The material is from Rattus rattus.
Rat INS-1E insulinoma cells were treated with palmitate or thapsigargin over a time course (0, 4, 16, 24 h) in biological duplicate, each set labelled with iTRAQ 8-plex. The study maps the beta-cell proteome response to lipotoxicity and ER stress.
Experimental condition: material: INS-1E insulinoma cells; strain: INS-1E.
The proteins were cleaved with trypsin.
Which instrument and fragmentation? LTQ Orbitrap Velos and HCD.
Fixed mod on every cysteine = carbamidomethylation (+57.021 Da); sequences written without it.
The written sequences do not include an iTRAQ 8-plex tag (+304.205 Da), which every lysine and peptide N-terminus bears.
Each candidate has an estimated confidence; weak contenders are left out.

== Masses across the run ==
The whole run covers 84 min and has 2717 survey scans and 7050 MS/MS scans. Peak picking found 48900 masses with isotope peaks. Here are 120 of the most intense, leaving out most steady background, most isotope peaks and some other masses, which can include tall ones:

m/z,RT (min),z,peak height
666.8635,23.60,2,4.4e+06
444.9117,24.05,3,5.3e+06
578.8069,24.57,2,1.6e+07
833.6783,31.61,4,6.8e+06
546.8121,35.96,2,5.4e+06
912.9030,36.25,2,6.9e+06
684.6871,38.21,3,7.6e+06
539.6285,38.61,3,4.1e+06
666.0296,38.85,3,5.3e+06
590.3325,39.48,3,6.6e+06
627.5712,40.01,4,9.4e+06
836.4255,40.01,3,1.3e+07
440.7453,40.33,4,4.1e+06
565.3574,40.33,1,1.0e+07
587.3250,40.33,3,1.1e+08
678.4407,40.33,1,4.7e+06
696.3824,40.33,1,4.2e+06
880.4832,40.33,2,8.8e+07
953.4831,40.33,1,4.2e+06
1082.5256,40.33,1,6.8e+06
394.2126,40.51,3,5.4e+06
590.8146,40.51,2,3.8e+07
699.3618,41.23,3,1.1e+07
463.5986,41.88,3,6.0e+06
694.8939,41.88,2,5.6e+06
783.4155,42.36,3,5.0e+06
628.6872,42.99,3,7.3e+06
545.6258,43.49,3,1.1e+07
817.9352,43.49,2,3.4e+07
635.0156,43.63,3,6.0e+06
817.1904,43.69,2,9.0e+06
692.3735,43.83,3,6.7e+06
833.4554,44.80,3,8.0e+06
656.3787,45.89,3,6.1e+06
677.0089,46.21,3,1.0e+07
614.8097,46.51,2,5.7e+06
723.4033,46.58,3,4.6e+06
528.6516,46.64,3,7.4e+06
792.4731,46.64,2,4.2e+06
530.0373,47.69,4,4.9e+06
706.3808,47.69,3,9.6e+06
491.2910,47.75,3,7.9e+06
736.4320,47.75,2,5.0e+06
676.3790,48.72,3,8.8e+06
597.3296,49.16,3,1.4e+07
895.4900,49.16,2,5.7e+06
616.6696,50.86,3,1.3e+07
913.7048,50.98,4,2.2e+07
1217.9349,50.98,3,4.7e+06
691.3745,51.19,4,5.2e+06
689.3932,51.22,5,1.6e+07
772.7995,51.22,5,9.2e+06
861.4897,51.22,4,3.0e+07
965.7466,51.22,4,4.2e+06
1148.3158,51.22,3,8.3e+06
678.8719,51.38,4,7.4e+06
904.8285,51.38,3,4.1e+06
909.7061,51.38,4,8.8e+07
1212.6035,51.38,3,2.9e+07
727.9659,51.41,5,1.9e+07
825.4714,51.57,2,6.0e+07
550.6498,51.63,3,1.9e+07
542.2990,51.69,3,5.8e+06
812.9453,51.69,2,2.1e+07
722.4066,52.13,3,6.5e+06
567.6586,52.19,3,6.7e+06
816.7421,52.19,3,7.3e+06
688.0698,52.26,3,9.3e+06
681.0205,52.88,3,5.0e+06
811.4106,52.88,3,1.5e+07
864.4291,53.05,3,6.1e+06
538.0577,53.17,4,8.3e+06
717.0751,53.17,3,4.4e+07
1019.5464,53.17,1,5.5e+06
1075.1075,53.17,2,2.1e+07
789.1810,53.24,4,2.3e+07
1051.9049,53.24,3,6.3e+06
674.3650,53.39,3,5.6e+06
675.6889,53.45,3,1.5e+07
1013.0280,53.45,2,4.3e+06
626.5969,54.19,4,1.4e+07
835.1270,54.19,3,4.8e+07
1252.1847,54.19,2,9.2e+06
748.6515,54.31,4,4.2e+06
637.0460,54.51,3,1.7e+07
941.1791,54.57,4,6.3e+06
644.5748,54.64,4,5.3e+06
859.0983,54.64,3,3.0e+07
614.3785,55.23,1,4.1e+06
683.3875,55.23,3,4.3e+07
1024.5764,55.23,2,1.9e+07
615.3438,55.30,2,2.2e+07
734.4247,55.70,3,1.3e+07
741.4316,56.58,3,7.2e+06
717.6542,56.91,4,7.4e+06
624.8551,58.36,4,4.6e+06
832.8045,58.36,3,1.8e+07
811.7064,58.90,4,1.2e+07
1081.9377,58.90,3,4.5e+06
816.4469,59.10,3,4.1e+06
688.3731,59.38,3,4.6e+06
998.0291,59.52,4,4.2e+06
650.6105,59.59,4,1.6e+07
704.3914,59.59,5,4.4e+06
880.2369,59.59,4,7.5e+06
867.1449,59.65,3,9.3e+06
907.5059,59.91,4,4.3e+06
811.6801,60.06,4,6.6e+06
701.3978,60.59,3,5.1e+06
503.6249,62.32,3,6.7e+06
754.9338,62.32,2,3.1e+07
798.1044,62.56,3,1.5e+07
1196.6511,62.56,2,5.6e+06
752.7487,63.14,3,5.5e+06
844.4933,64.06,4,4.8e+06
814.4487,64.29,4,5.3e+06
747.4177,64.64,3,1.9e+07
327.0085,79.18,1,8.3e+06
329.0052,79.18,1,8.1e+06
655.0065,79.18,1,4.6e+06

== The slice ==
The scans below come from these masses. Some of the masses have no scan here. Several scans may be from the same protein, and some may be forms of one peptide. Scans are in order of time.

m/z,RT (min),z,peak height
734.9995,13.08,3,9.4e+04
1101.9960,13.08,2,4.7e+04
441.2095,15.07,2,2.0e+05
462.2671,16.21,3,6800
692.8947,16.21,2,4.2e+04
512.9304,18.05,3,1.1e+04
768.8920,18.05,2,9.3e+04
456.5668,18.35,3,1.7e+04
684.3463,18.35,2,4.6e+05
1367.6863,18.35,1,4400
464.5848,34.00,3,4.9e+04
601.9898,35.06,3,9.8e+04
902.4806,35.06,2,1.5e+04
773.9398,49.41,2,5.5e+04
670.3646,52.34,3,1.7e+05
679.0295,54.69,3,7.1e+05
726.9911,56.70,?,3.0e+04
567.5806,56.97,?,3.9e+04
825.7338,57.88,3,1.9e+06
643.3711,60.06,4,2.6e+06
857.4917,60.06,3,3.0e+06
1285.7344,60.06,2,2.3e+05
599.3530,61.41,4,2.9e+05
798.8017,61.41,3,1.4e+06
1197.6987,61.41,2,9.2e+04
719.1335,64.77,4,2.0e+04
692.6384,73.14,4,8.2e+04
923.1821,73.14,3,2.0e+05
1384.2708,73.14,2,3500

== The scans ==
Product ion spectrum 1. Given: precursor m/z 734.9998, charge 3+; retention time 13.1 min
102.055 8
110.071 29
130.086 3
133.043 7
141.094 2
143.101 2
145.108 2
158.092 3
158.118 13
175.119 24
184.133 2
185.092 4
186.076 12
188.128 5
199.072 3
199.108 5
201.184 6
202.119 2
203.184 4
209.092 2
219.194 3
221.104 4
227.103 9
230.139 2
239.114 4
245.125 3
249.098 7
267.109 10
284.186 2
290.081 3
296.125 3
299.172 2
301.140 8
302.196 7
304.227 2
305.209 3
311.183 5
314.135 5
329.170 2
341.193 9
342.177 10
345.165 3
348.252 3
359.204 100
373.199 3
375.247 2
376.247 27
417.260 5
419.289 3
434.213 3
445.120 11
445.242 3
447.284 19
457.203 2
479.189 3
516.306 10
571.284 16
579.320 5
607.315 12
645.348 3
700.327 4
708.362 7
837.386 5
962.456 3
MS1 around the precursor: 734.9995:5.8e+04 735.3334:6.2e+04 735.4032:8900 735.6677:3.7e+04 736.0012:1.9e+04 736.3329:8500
Annotated peaks: y1 +R = 175.12; y3 +PS = 359.20; y5 +PD = 571.28; y6 +E = 700.33; y7 +H = 837.39; b1 +A = 376.25; b2 +A = 447.28; b3 +C = 607.32; b6 +EPE = 962.46; y1-NH3 = 158.09; y2-NH3 = 245.13; y3-H2O = 341.19; y3-NH3 = 342.18; y4-NH3 = 457.20; a1 = 348.25; a2 = 419.29; a3 = 579.32; int. PS = 185.09; int. EP-CO = 199.11; int. EP-H2O = 209.09; int. EP = 227.10; int. EH-CO = 239.11; int. EH-H2O = 249.10; int. EH = 267.11; int. CE = 290.08; int. PES-H2O = 296.13; int. PES = 314.14; int. HEPD = 479.19; immonium E = 102.06; immonium H = 110.07; immonium C(cam) = 133.04; whole tag = 305.21
ID: AACEPESSTEHEPDPSR
Confidence: very strong, 99%
From: G-protein coupled receptor-associated sorting protein 1 (Gprasp1, Q920R4, Rattus norvegicus)

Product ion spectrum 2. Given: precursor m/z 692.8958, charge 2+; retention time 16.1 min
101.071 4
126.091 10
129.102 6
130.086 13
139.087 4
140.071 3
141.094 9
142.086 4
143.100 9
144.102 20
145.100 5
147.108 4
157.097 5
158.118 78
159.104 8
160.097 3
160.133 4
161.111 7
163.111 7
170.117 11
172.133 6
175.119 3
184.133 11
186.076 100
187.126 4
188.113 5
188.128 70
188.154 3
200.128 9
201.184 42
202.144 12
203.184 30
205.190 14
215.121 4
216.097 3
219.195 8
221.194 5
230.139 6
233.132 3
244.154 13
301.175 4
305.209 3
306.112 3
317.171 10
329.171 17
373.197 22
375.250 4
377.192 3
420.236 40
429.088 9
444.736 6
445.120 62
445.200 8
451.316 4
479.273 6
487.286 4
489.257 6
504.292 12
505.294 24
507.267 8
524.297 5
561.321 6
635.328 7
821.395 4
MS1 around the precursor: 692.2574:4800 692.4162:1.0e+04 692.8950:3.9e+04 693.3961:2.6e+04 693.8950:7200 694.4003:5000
Annotated peaks: y1 +K = 451.32; b1 +D = 420.24; b2 +S = 507.27; b3 +Q = 635.33; b5 +AD = 821.40; b2-H2O = 489.26; a2 = 479.27; immonium Q = 101.07; whole tag = 305.21
ID: DSQADLK
Confidence: strong, 90%
From: Probable JmjC domain-containing histone demethylation protein 2C (Jmjd1c, A0A8I5ZN85, Rattus norvegicus)

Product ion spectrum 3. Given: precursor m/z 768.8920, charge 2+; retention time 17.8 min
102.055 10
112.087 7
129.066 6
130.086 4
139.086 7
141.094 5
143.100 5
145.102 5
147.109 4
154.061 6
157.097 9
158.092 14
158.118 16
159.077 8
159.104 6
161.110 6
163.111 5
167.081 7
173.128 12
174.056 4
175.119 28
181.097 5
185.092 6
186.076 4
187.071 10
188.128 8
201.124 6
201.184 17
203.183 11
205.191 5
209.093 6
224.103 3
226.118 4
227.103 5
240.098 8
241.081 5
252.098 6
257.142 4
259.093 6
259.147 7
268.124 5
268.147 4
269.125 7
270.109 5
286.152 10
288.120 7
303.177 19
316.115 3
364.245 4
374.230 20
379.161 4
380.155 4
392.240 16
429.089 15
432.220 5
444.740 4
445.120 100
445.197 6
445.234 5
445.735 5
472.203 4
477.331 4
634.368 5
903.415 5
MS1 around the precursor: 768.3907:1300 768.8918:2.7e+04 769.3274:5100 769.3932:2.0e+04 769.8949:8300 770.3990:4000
Annotated peaks: y1 +R = 175.12; y2 +Q = 303.18; y3 +E = 432.22; y8 = 903.42; b1 +S = 392.24; b3 +LE = 634.37; y1-NH3 = 158.09; y2-NH3 = 286.15; a1 = 364.25; a2 = 477.33; immonium E = 102.06; immonium R-NH3 = 112.09
ID: SLEPSTGEEQR
Confidence: very strong, 99%
From: tRNA methyltransferase 10 homolog C (Trmt10c, Q5U2R4, Rattus norvegicus)

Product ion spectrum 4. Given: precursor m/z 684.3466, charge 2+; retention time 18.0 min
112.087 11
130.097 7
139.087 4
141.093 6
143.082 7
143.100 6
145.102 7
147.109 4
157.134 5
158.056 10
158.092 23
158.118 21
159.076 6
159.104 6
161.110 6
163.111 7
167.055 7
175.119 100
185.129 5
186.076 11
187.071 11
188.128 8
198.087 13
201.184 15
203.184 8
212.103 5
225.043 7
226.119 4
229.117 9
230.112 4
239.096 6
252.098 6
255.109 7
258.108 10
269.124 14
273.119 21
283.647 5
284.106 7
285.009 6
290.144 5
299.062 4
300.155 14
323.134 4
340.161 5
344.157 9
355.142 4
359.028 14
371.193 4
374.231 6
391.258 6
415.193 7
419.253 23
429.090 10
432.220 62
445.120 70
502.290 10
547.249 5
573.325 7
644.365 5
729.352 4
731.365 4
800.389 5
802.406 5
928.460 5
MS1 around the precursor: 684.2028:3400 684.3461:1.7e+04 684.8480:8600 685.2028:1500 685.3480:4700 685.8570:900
Annotated peaks: y1 +R = 175.12; y2 +D = 290.14; y4 +AA = 432.22; y5 +D = 547.25; y7 +AL = 731.37; y8 +A = 802.41; b1 +N = 419.25; y1-NH3 = 158.09; y2-NH3 = 273.12; y3-NH3 = 344.16; y4-NH3 = 415.19; b2-CH4SO = 502.29; b3-CH4SO = 573.33; b4-CH4SO = 644.37; a1 = 391.26; int. DAA = 258.11; int. ALD = 300.16; int. AALD = 371.19; immonium R-NH3 = 112.09
ID: NM[Oxidation]AALDAADR
Confidence: very strong, 99%
From: CDP-diacylglycerol--inositol 3-phosphatidyltransferase (Cdipt, P70500, Rattus norvegicus)

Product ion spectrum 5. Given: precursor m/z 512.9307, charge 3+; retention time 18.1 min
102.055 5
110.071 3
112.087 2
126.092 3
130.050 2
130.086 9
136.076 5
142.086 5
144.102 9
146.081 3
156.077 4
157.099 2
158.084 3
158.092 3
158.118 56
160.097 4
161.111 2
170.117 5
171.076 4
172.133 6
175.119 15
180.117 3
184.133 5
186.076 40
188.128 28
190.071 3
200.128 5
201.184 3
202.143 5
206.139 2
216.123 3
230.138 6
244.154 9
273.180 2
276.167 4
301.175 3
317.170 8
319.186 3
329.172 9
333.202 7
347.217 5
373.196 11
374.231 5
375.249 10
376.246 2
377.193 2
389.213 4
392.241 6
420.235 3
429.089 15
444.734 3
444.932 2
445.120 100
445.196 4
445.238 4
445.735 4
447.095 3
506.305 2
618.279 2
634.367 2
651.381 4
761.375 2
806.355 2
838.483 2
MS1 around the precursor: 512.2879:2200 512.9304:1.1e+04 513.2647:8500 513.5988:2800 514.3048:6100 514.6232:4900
The same neutral mass as scan 3, at another charge and at about the same time. The peaks in common include that scan's b1, b3 and y1.
Annotated peaks: y1 +R = 175.12; y5 = 618.28; y7 +ST = 806.36; b1 +S = 392.24; b3 +LE = 634.37; y1-NH3 = 158.09; immonium E = 102.06; immonium R-NH3 = 112.09
ID: SLEPSTGEEQR
Confidence: strong, 90%
From: tRNA methyltransferase 10 homolog C (Trmt10c, Q5U2R4, Rattus norvegicus)

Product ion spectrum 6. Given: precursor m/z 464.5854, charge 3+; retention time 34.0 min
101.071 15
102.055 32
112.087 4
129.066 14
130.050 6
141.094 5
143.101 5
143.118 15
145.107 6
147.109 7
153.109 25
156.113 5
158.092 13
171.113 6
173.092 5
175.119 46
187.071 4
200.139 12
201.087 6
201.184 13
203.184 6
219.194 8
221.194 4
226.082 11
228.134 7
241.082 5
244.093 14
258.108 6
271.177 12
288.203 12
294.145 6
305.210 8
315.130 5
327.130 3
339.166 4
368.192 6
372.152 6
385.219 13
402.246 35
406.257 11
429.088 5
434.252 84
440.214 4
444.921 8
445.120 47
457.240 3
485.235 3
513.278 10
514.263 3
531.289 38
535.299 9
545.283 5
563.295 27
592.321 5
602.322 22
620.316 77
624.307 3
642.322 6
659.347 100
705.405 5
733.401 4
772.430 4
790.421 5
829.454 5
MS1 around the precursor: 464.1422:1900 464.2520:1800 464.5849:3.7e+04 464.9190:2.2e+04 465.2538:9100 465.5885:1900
Annotated peaks: y1 +R = 175.12; y2 +L = 288.20; y3 +N = 402.25; y4 +E = 531.29; y5 +A = 602.32; y6 +G = 659.35; y7 +L = 772.43; y8 +G = 829.45; b1 +E = 434.25; b2 +E = 563.30; b3 +G = 620.32; b4 +L = 733.40; b5 +G = 790.42; y1-NH3 = 158.09; y2-NH3 = 271.18; y3-NH3 = 385.22; y4-H2O = 513.28; y4-NH3 = 514.26; y6-NH3 = 642.32; b2-H2O = 545.28; a1 = 406.26; a2 = 535.30; a3 = 592.32; a4 = 705.41; int. GA-CO = 101.07; int. GA = 129.07; int. GL-CO = 143.12; int. GL = 171.11; int. AE-CO = 173.09; int. EG = 187.07; int. NL-CO = 200.14; int. AE = 201.09; int. EN-H2O = 226.08; int. NL = 228.13; int. EN = 244.09; int. GAE = 258.11; int. AEN = 315.13; int. GAEN = 372.15; immonium E = 102.06; immonium R-NH3 = 112.09; whole tag = 305.21
ID: EEGLGAENLR
Confidence: very strong, 99%
From: Acetyl-CoA carboxylase 1 (Acaca, P11497, Rattus norvegicus)

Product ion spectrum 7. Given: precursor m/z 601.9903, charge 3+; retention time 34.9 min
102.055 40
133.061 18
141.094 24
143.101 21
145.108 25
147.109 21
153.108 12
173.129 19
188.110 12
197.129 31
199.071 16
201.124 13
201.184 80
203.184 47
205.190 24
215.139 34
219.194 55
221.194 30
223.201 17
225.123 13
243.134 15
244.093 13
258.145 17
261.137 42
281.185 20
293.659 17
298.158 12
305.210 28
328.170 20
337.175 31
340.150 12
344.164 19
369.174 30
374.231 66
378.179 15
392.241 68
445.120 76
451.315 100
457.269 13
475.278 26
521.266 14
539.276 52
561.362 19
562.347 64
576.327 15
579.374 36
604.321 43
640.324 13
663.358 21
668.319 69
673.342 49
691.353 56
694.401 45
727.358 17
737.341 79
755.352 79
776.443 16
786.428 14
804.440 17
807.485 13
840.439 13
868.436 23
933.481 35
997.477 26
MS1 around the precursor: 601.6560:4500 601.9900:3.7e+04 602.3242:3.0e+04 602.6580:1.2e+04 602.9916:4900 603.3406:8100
Annotated peaks: y1 +K = 451.32; y2 +Q = 579.37; y3 +D = 694.40; y4 +I = 807.49; b1 +S = 392.24; b2 +M[Oxidation] = 539.28; b3 +E = 668.32; b4 +S = 755.35; b5 +I = 868.44; b6 +E = 997.48; y2-H2O = 561.36; y2-NH3 = 562.35; b2-CH4SO = 475.28; b2-H2O = 521.27; b3-CH4SO = 604.32; b4-CH4SO = 691.35; b4-H2O = 737.34; b5-CH4SO = 804.44; b6-CH4SO = 933.48; a3 = 640.32; a4 = 727.36; a5 = 840.44; immonium E = 102.06; whole tag = 305.21
ID: SM[Oxidation]ESIEIDQK
Confidence: very strong, 99%
From: Dual specificity mitogen-activated protein kinase kinase 7 (Map2k7, Q4KSH7, Rattus norvegicus)

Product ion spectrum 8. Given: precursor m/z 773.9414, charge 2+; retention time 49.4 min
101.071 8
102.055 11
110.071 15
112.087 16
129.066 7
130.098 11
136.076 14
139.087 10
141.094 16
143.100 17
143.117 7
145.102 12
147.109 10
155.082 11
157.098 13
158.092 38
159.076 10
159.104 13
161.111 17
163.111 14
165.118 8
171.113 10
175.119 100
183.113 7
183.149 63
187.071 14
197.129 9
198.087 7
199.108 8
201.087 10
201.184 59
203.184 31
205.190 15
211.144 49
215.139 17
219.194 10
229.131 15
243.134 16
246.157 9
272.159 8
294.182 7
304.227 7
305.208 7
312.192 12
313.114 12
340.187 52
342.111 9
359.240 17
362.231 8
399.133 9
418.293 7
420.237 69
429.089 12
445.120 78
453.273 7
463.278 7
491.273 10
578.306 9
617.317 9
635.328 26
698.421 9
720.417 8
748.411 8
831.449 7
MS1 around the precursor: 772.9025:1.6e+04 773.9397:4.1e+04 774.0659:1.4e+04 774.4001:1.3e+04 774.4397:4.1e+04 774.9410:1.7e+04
Annotated peaks: y1 +R = 175.12; y2 +A = 246.16; y3 +L = 359.24; y6 +PLE = 698.42; b1 +D = 420.24; b2 +A = 491.27; b3 +S = 578.31; b4 +G = 635.33; b5 +L = 748.41; y1-NH3 = 158.09; y2-NH3 = 229.13; b4-H2O = 617.32; b6-H2O = 831.45; a2 = 463.28; a5 = 720.42; int. GLT = 272.16; int. LTP-H2O = 294.18; int. LTP = 312.19; int. PLE = 340.19; int. PLEL = 453.27; immonium E = 102.06; immonium R-NH3 = 112.09; whole tag = 305.21
ID: DASGLTPLELAR
Confidence: very strong, 99%
From: Cyclin-dependent kinase 4 inhibitor D (Cdkn2d, Q6P4Z7, Rattus norvegicus)

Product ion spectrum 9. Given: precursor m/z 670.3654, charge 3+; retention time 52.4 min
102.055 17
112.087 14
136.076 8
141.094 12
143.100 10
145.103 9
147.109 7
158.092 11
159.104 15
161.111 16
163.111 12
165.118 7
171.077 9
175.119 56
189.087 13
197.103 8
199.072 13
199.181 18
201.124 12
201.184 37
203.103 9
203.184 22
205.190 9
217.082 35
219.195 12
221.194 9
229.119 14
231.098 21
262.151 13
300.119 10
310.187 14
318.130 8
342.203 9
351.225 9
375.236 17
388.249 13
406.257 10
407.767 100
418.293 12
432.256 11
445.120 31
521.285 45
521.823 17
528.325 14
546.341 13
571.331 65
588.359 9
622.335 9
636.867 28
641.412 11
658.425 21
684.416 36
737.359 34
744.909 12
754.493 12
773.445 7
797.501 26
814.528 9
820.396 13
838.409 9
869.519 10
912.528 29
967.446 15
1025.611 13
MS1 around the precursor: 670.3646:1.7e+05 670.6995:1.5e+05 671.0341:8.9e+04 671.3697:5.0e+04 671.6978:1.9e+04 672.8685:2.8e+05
Annotated peaks: y1 +R = 175.12; y2 +S = 262.15; y3 +L = 375.24; y5 +GR = 588.36; y6++ +I = 351.23; y7 +L = 814.53; y7++ = 407.77; y9++ +LD = 521.82; y11++ +TE = 636.87; y13++ +TD = 744.91; b1 +T = 406.26; b2 +D = 521.29; b3 +T = 622.34; b4 +D = 737.36; b5 +T = 838.41; b6 +E = 967.45; y1-NH3 = 158.09; y5-NH3 = 571.33; y6-NH3 = 684.42; y7-NH3 = 797.50; y8-NH3 = 912.53; y9-NH3 = 1025.61; b5-H2O = 820.40; int. DT-CO = 189.09; int. DT-H2O = 199.07; int. LS = 201.12; int. TE-CO = 203.10; int. DT = 217.08; int. LD = 229.12; int. TE = 231.10; int. TDT-H2O = 300.12; int. TDT = 318.13; int. LDL = 342.20; immonium E = 102.06; immonium R-NH3 = 112.09
ID: TDTDTELDLIGRLSR
Confidence: very strong, 99%
From: C-1-tetrahydrofolate synthase, cytoplasmic (Mthfd1, P27653, Rattus norvegicus)

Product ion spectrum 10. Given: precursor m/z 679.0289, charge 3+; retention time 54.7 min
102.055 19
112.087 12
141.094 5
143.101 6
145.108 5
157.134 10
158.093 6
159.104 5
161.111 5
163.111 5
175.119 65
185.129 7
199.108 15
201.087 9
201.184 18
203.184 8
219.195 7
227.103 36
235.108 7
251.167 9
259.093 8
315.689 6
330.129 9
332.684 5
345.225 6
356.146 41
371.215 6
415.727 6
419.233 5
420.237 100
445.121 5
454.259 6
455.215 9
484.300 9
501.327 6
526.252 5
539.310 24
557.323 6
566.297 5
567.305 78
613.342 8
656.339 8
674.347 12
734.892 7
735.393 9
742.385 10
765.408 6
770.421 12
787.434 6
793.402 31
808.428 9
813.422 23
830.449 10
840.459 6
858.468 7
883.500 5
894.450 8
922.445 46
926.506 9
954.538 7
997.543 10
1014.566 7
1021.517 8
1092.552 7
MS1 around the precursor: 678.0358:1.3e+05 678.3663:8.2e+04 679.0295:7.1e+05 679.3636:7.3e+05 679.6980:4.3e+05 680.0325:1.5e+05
Annotated peaks: y1 +R = 175.12; y4 +LGR = 501.33; y4++ = 251.17; y5++ +E = 315.69; y7 +AE = 830.45; y7++ = 415.73; y9 +AI = 1014.57; y10++ +V = 557.32; y13++ +PEE = 734.89; y14++ +F = 808.43; b1 +D = 420.24; b2 +F = 567.31; b4 +PE = 793.40; b5 +E = 922.45; b6 +V = 1021.52; b7 +A = 1092.55; y1-NH3 = 158.09; y3-NH3 = 371.22; y4-NH3 = 484.30; y5-NH3 = 613.34; y6-NH3 = 742.39; y7-NH3 = 813.42; y8-NH3 = 926.51; y9-NH3 = 997.54; a2 = 539.31; a4 = 765.41; a5 = 894.45; int. AI-CO = 157.13; int. AI = 185.13; int. PE-CO = 199.11; int. AE = 201.09; int. PE = 227.10; int. EE = 259.09; int. AEE = 330.13; int. PEE = 356.15; int. PEEV = 455.22; int. PEEVA = 526.25; immonium E = 102.06; immonium R-NH3 = 112.09; y13++ iso1 = 735.39
ID: DFPEEVAIAEELGRR
Confidence: very strong, 99%
From: Pro-glucagon (Gcg, P06883, Rattus norvegicus)

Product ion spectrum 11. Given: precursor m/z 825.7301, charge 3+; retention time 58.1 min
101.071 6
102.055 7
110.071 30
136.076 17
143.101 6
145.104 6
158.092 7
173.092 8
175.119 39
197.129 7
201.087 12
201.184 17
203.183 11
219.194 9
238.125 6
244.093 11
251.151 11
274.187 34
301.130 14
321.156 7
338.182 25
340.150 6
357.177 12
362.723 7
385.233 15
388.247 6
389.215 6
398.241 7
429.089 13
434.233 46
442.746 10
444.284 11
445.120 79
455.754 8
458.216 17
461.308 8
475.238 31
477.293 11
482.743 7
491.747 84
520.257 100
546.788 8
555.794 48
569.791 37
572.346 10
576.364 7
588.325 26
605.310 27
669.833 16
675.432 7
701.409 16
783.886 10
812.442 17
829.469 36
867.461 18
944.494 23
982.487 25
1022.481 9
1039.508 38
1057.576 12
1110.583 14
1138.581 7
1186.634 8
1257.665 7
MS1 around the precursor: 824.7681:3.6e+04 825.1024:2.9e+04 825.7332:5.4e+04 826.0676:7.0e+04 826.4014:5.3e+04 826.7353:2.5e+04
Annotated peaks: nothing assigned
ID: unidentified

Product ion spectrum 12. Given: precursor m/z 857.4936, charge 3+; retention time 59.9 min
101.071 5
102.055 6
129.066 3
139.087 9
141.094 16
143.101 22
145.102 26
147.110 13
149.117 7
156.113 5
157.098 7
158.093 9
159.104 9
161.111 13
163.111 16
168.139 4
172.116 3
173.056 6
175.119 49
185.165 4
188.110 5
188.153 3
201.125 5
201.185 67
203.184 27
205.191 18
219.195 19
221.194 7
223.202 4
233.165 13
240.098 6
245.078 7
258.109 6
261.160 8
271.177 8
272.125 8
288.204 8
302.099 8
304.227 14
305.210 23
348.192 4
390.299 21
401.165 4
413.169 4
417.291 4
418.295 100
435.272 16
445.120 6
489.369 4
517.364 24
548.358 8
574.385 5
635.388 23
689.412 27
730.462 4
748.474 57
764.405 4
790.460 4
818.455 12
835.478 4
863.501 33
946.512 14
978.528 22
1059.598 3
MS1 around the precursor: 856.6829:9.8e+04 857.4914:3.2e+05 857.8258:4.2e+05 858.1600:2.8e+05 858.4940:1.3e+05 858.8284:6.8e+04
Annotated peaks: y1 +R = 175.12; y2 +L = 288.20; y3 +F = 435.27; y4 +I = 548.36; y5 +S = 635.39; y6 +I = 748.47; y7 +D = 863.50; y8 +D = 978.53; b1 +I = 418.30; b2 +V = 517.36; b3 +G = 574.39; b4 +D = 689.41; b5 +E = 818.46; b6 +Q = 946.51; b7 +L = 1059.60; y1-NH3 = 158.09; y2-NH3 = 271.18; y6-H2O = 730.46; a1 = 390.30; a2 = 489.37; a5 = 790.46; int. VG = 157.10; int. GD = 173.06; int. IS = 201.13; int. IF-CO = 233.17; int. EQ-H2O = 240.10; int. DE = 245.08; int. EQ = 258.11; int. IF = 261.16; int. VGD = 272.13; int. GDE = 302.10; int. SIF = 348.19; int. VGDE = 401.17; int. TKDD = 764.41; immonium Q = 101.07; immonium E = 102.06; whole tag = 305.21
ID: IVGDEQLTKDDISIFLR
Confidence: very strong, 99%
From: Ataxin-10 (Atxn10, Q9ER24, Rattus norvegicus)

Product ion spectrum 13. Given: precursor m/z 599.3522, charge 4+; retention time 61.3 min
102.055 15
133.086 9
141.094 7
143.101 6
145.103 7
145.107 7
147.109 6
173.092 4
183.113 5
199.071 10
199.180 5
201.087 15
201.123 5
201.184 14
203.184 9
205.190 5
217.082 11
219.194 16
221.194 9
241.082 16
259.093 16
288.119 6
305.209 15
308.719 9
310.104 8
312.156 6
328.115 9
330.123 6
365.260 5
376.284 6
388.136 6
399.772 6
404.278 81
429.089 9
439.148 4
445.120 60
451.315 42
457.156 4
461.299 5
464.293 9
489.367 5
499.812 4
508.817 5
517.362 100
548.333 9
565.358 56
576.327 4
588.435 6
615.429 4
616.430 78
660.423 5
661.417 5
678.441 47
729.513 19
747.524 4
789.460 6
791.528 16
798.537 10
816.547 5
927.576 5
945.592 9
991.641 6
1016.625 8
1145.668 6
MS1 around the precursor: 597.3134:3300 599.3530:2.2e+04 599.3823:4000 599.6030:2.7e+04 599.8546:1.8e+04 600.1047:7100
Annotated peaks: y1 +K = 451.32; y2 +N = 565.36; y3 +L = 678.44; y4 +I = 791.53; y6 +SL = 991.64; b1 +V = 404.28; b2 +I = 517.36; b3 +V = 616.43; b4 +L = 729.51; b5 +S = 816.55; b6 +E = 945.59; b7 +A = 1016.63; b8 +E = 1145.67; y2-NH3 = 548.33; y3-H2O = 660.42; y3-NH3 = 661.42; b5-H2O = 798.54; b6-H2O = 927.58; a1 = 376.28; a2 = 489.37; a3 = 588.44; int. EA-CO = 173.09; int. LS-H2O = 183.11; int. SE-H2O = 199.07; int. EA = 201.09; int. LS = 201.12; int. SE = 217.08; int. EE-H2O = 241.08; int. EE = 259.09; int. SEA = 288.12; int. EAE = 330.12; int. EEE = 388.14; immonium E = 102.06; whole tag = 305.21
ID: VIVLSEAEEESLILNK
Confidence: very strong, 99%
From: Nuclear pore complex protein Nup88 (Nup88, O08658, Rattus norvegicus)

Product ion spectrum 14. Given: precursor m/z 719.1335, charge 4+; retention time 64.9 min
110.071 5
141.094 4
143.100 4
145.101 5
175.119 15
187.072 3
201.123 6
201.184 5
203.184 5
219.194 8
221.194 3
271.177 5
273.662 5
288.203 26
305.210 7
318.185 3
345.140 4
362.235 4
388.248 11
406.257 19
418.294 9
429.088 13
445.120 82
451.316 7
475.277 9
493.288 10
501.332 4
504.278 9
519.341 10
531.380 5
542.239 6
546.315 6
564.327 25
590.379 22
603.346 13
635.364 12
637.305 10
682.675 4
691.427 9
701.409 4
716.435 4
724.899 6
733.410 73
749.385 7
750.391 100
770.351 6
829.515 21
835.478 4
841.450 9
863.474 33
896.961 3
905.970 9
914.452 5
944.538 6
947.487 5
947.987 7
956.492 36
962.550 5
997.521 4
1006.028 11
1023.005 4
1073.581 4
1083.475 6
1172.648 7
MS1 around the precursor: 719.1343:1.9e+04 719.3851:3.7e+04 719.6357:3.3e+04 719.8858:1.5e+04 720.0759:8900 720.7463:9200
Annotated peaks: y1 +R = 175.12; y2 +L = 288.20; y4 +SE = 504.28; y5 +V = 603.35; y6 +I = 716.44; y7 +L = 829.52; y8 +D = 944.54; y9 +E = 1073.58; y10 +V = 1172.65; y12++ +HR = 733.41; y14++ +TD = 841.45; y15++ +E = 905.97; y16++ +T = 956.49; y17++ +V = 1006.03; b1 +T = 406.26; b2 +S = 493.29; b3 +A = 564.33; b4 +A = 635.36; b5 +D = 750.39; b6 +L = 863.47; b7 +V = 962.55; b16++ = 1023.01; y2-NH3 = 271.18; y12-NH3++ = 724.90; y15-H2O++ = 896.96; y16-H2O++ = 947.49; y16-NH3++ = 947.99; y17-NH3++ = 997.52; b2-H2O = 475.28; b3-H2O = 546.32; a6 = 835.48; int. AD = 187.07; int. VT = 201.12; int. SAAD = 345.14; immonium H = 110.07; whole tag = 305.21
ID: TSAADLVTETDHRVEDLIVSELR
Confidence: very strong, 99%
From: Inositol monophosphatase 2 (Impa2, Q8CIN7, Rattus norvegicus)

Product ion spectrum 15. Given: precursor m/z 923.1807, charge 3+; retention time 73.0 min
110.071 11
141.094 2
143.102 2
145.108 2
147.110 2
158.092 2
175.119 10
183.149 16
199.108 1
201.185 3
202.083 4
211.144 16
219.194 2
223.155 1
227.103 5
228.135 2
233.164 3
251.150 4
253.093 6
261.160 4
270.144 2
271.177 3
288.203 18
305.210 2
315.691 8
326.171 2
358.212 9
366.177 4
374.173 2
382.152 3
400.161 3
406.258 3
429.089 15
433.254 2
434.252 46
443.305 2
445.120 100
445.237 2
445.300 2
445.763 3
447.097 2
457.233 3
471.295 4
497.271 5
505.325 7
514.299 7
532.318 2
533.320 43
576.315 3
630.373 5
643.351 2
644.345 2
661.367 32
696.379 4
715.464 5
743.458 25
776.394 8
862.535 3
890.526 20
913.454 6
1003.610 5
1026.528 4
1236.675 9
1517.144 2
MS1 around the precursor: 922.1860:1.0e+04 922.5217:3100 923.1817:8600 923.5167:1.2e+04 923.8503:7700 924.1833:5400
Annotated peaks: y1 +R = 175.12; y2 +L = 288.20; y4 +PE = 514.30; y5 +F = 661.37; y6 +D = 776.39; y7 +H = 913.45; y7++ = 457.23; y8 +L = 1026.53; y10 +PL = 1236.68; b1 +E = 434.25; b2 +V = 533.32; b3 +P = 630.37; b4 +I = 743.46; b5 +F = 890.53; b6 +L = 1003.61; y1-NH3 = 158.09; y2-NH3 = 271.18; y4-NH3 = 497.27; y5-H2O = 643.35; y5-NH3 = 644.35; a1 = 406.26; a2 = 505.33; a4 = 715.46; a5 = 862.54; int. PI-CO = 183.15; int. PE-CO = 199.11; int. SN = 202.08; int. PI = 211.14; int. LH-CO = 223.16; int. PE = 227.10; int. NL = 228.14; int. IF-CO = 233.16; int. LH = 251.15; int. HD = 253.09; int. IF = 261.16; int. LDP = 326.17; int. PIF = 358.21; int. LHD = 366.18; int. FPE = 374.17; int. HDF = 400.16; int. PIFL = 471.30; int. PLLHD = 576.32; immonium H = 110.07; whole tag = 305.21
ID: EVPIFLVSNLDPLLHDFPELR
Confidence: very strong, 99%
From: Immunity-related GTPase family M protein (Irgm, Q6AYC2, Rattus norvegicus)

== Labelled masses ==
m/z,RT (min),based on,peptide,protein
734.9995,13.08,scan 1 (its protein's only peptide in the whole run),AACEPESSTEHEPDPSR,Gprasp1 (rests on one peptide)
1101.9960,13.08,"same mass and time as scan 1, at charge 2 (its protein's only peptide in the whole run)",AACEPESSTEHEPDPSR,Gprasp1 (rests on one peptide)
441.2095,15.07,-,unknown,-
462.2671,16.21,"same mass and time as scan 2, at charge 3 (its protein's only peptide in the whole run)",DSQADLK,Jmjd1c (rests on one peptide)
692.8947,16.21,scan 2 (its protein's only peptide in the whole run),DSQADLK,Jmjd1c (rests on one peptide)
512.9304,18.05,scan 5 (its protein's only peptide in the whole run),SLEPSTGEEQR,Trmt10c (rests on one peptide)
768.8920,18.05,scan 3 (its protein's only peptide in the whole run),SLEPSTGEEQR,Trmt10c (rests on one peptide)
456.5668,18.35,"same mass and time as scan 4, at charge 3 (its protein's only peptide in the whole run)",NM[Oxidation]AALDAADR,Cdipt (rests on one peptide)
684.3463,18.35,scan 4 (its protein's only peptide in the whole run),NM[Oxidation]AALDAADR,Cdipt (rests on one peptide)
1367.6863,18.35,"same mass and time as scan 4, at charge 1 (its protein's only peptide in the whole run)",NM[Oxidation]AALDAADR,Cdipt (rests on one peptide)
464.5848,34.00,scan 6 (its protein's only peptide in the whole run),EEGLGAENLR,Acaca (rests on one peptide)
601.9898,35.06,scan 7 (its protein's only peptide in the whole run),SM[Oxidation]ESIEIDQK,Map2k7 (rests on one peptide)
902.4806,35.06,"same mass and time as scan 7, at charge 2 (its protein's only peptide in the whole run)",SM[Oxidation]ESIEIDQK,Map2k7 (rests on one peptide)
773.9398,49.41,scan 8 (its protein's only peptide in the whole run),DASGLTPLELAR,Cdkn2d (rests on one peptide)
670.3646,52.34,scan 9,TDTDTELDLIGRLSR,Mthfd1
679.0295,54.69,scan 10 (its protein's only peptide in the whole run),DFPEEVAIAEELGRR,Gcg (rests on one peptide)
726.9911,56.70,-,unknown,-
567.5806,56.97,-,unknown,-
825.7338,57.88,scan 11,unknown,-
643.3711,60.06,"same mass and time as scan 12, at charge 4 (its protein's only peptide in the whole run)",IVGDEQLTKDDISIFLR,Atxn10 (rests on one peptide)
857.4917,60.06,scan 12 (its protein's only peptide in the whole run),IVGDEQLTKDDISIFLR,Atxn10 (rests on one peptide)
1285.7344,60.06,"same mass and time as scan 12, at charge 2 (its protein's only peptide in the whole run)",IVGDEQLTKDDISIFLR,Atxn10 (rests on one peptide)
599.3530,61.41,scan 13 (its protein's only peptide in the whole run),VIVLSEAEEESLILNK,Nup88 (rests on one peptide)
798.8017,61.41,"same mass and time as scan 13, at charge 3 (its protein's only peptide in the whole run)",VIVLSEAEEESLILNK,Nup88 (rests on one peptide)
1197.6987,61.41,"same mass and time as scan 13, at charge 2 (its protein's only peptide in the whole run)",VIVLSEAEEESLILNK,Nup88 (rests on one peptide)
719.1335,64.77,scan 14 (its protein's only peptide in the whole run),TSAADLVTETDHRVEDLIVSELR,Impa2 (rests on one peptide)
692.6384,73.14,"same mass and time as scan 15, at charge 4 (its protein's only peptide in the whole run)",EVPIFLVSNLDPLLHDFPELR,Irgm (rests on one peptide)
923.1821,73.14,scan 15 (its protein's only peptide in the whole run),EVPIFLVSNLDPLLHDFPELR,Irgm (rests on one peptide)
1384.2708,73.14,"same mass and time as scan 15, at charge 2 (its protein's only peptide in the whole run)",EVPIFLVSNLDPLLHDFPELR,Irgm (rests on one peptide)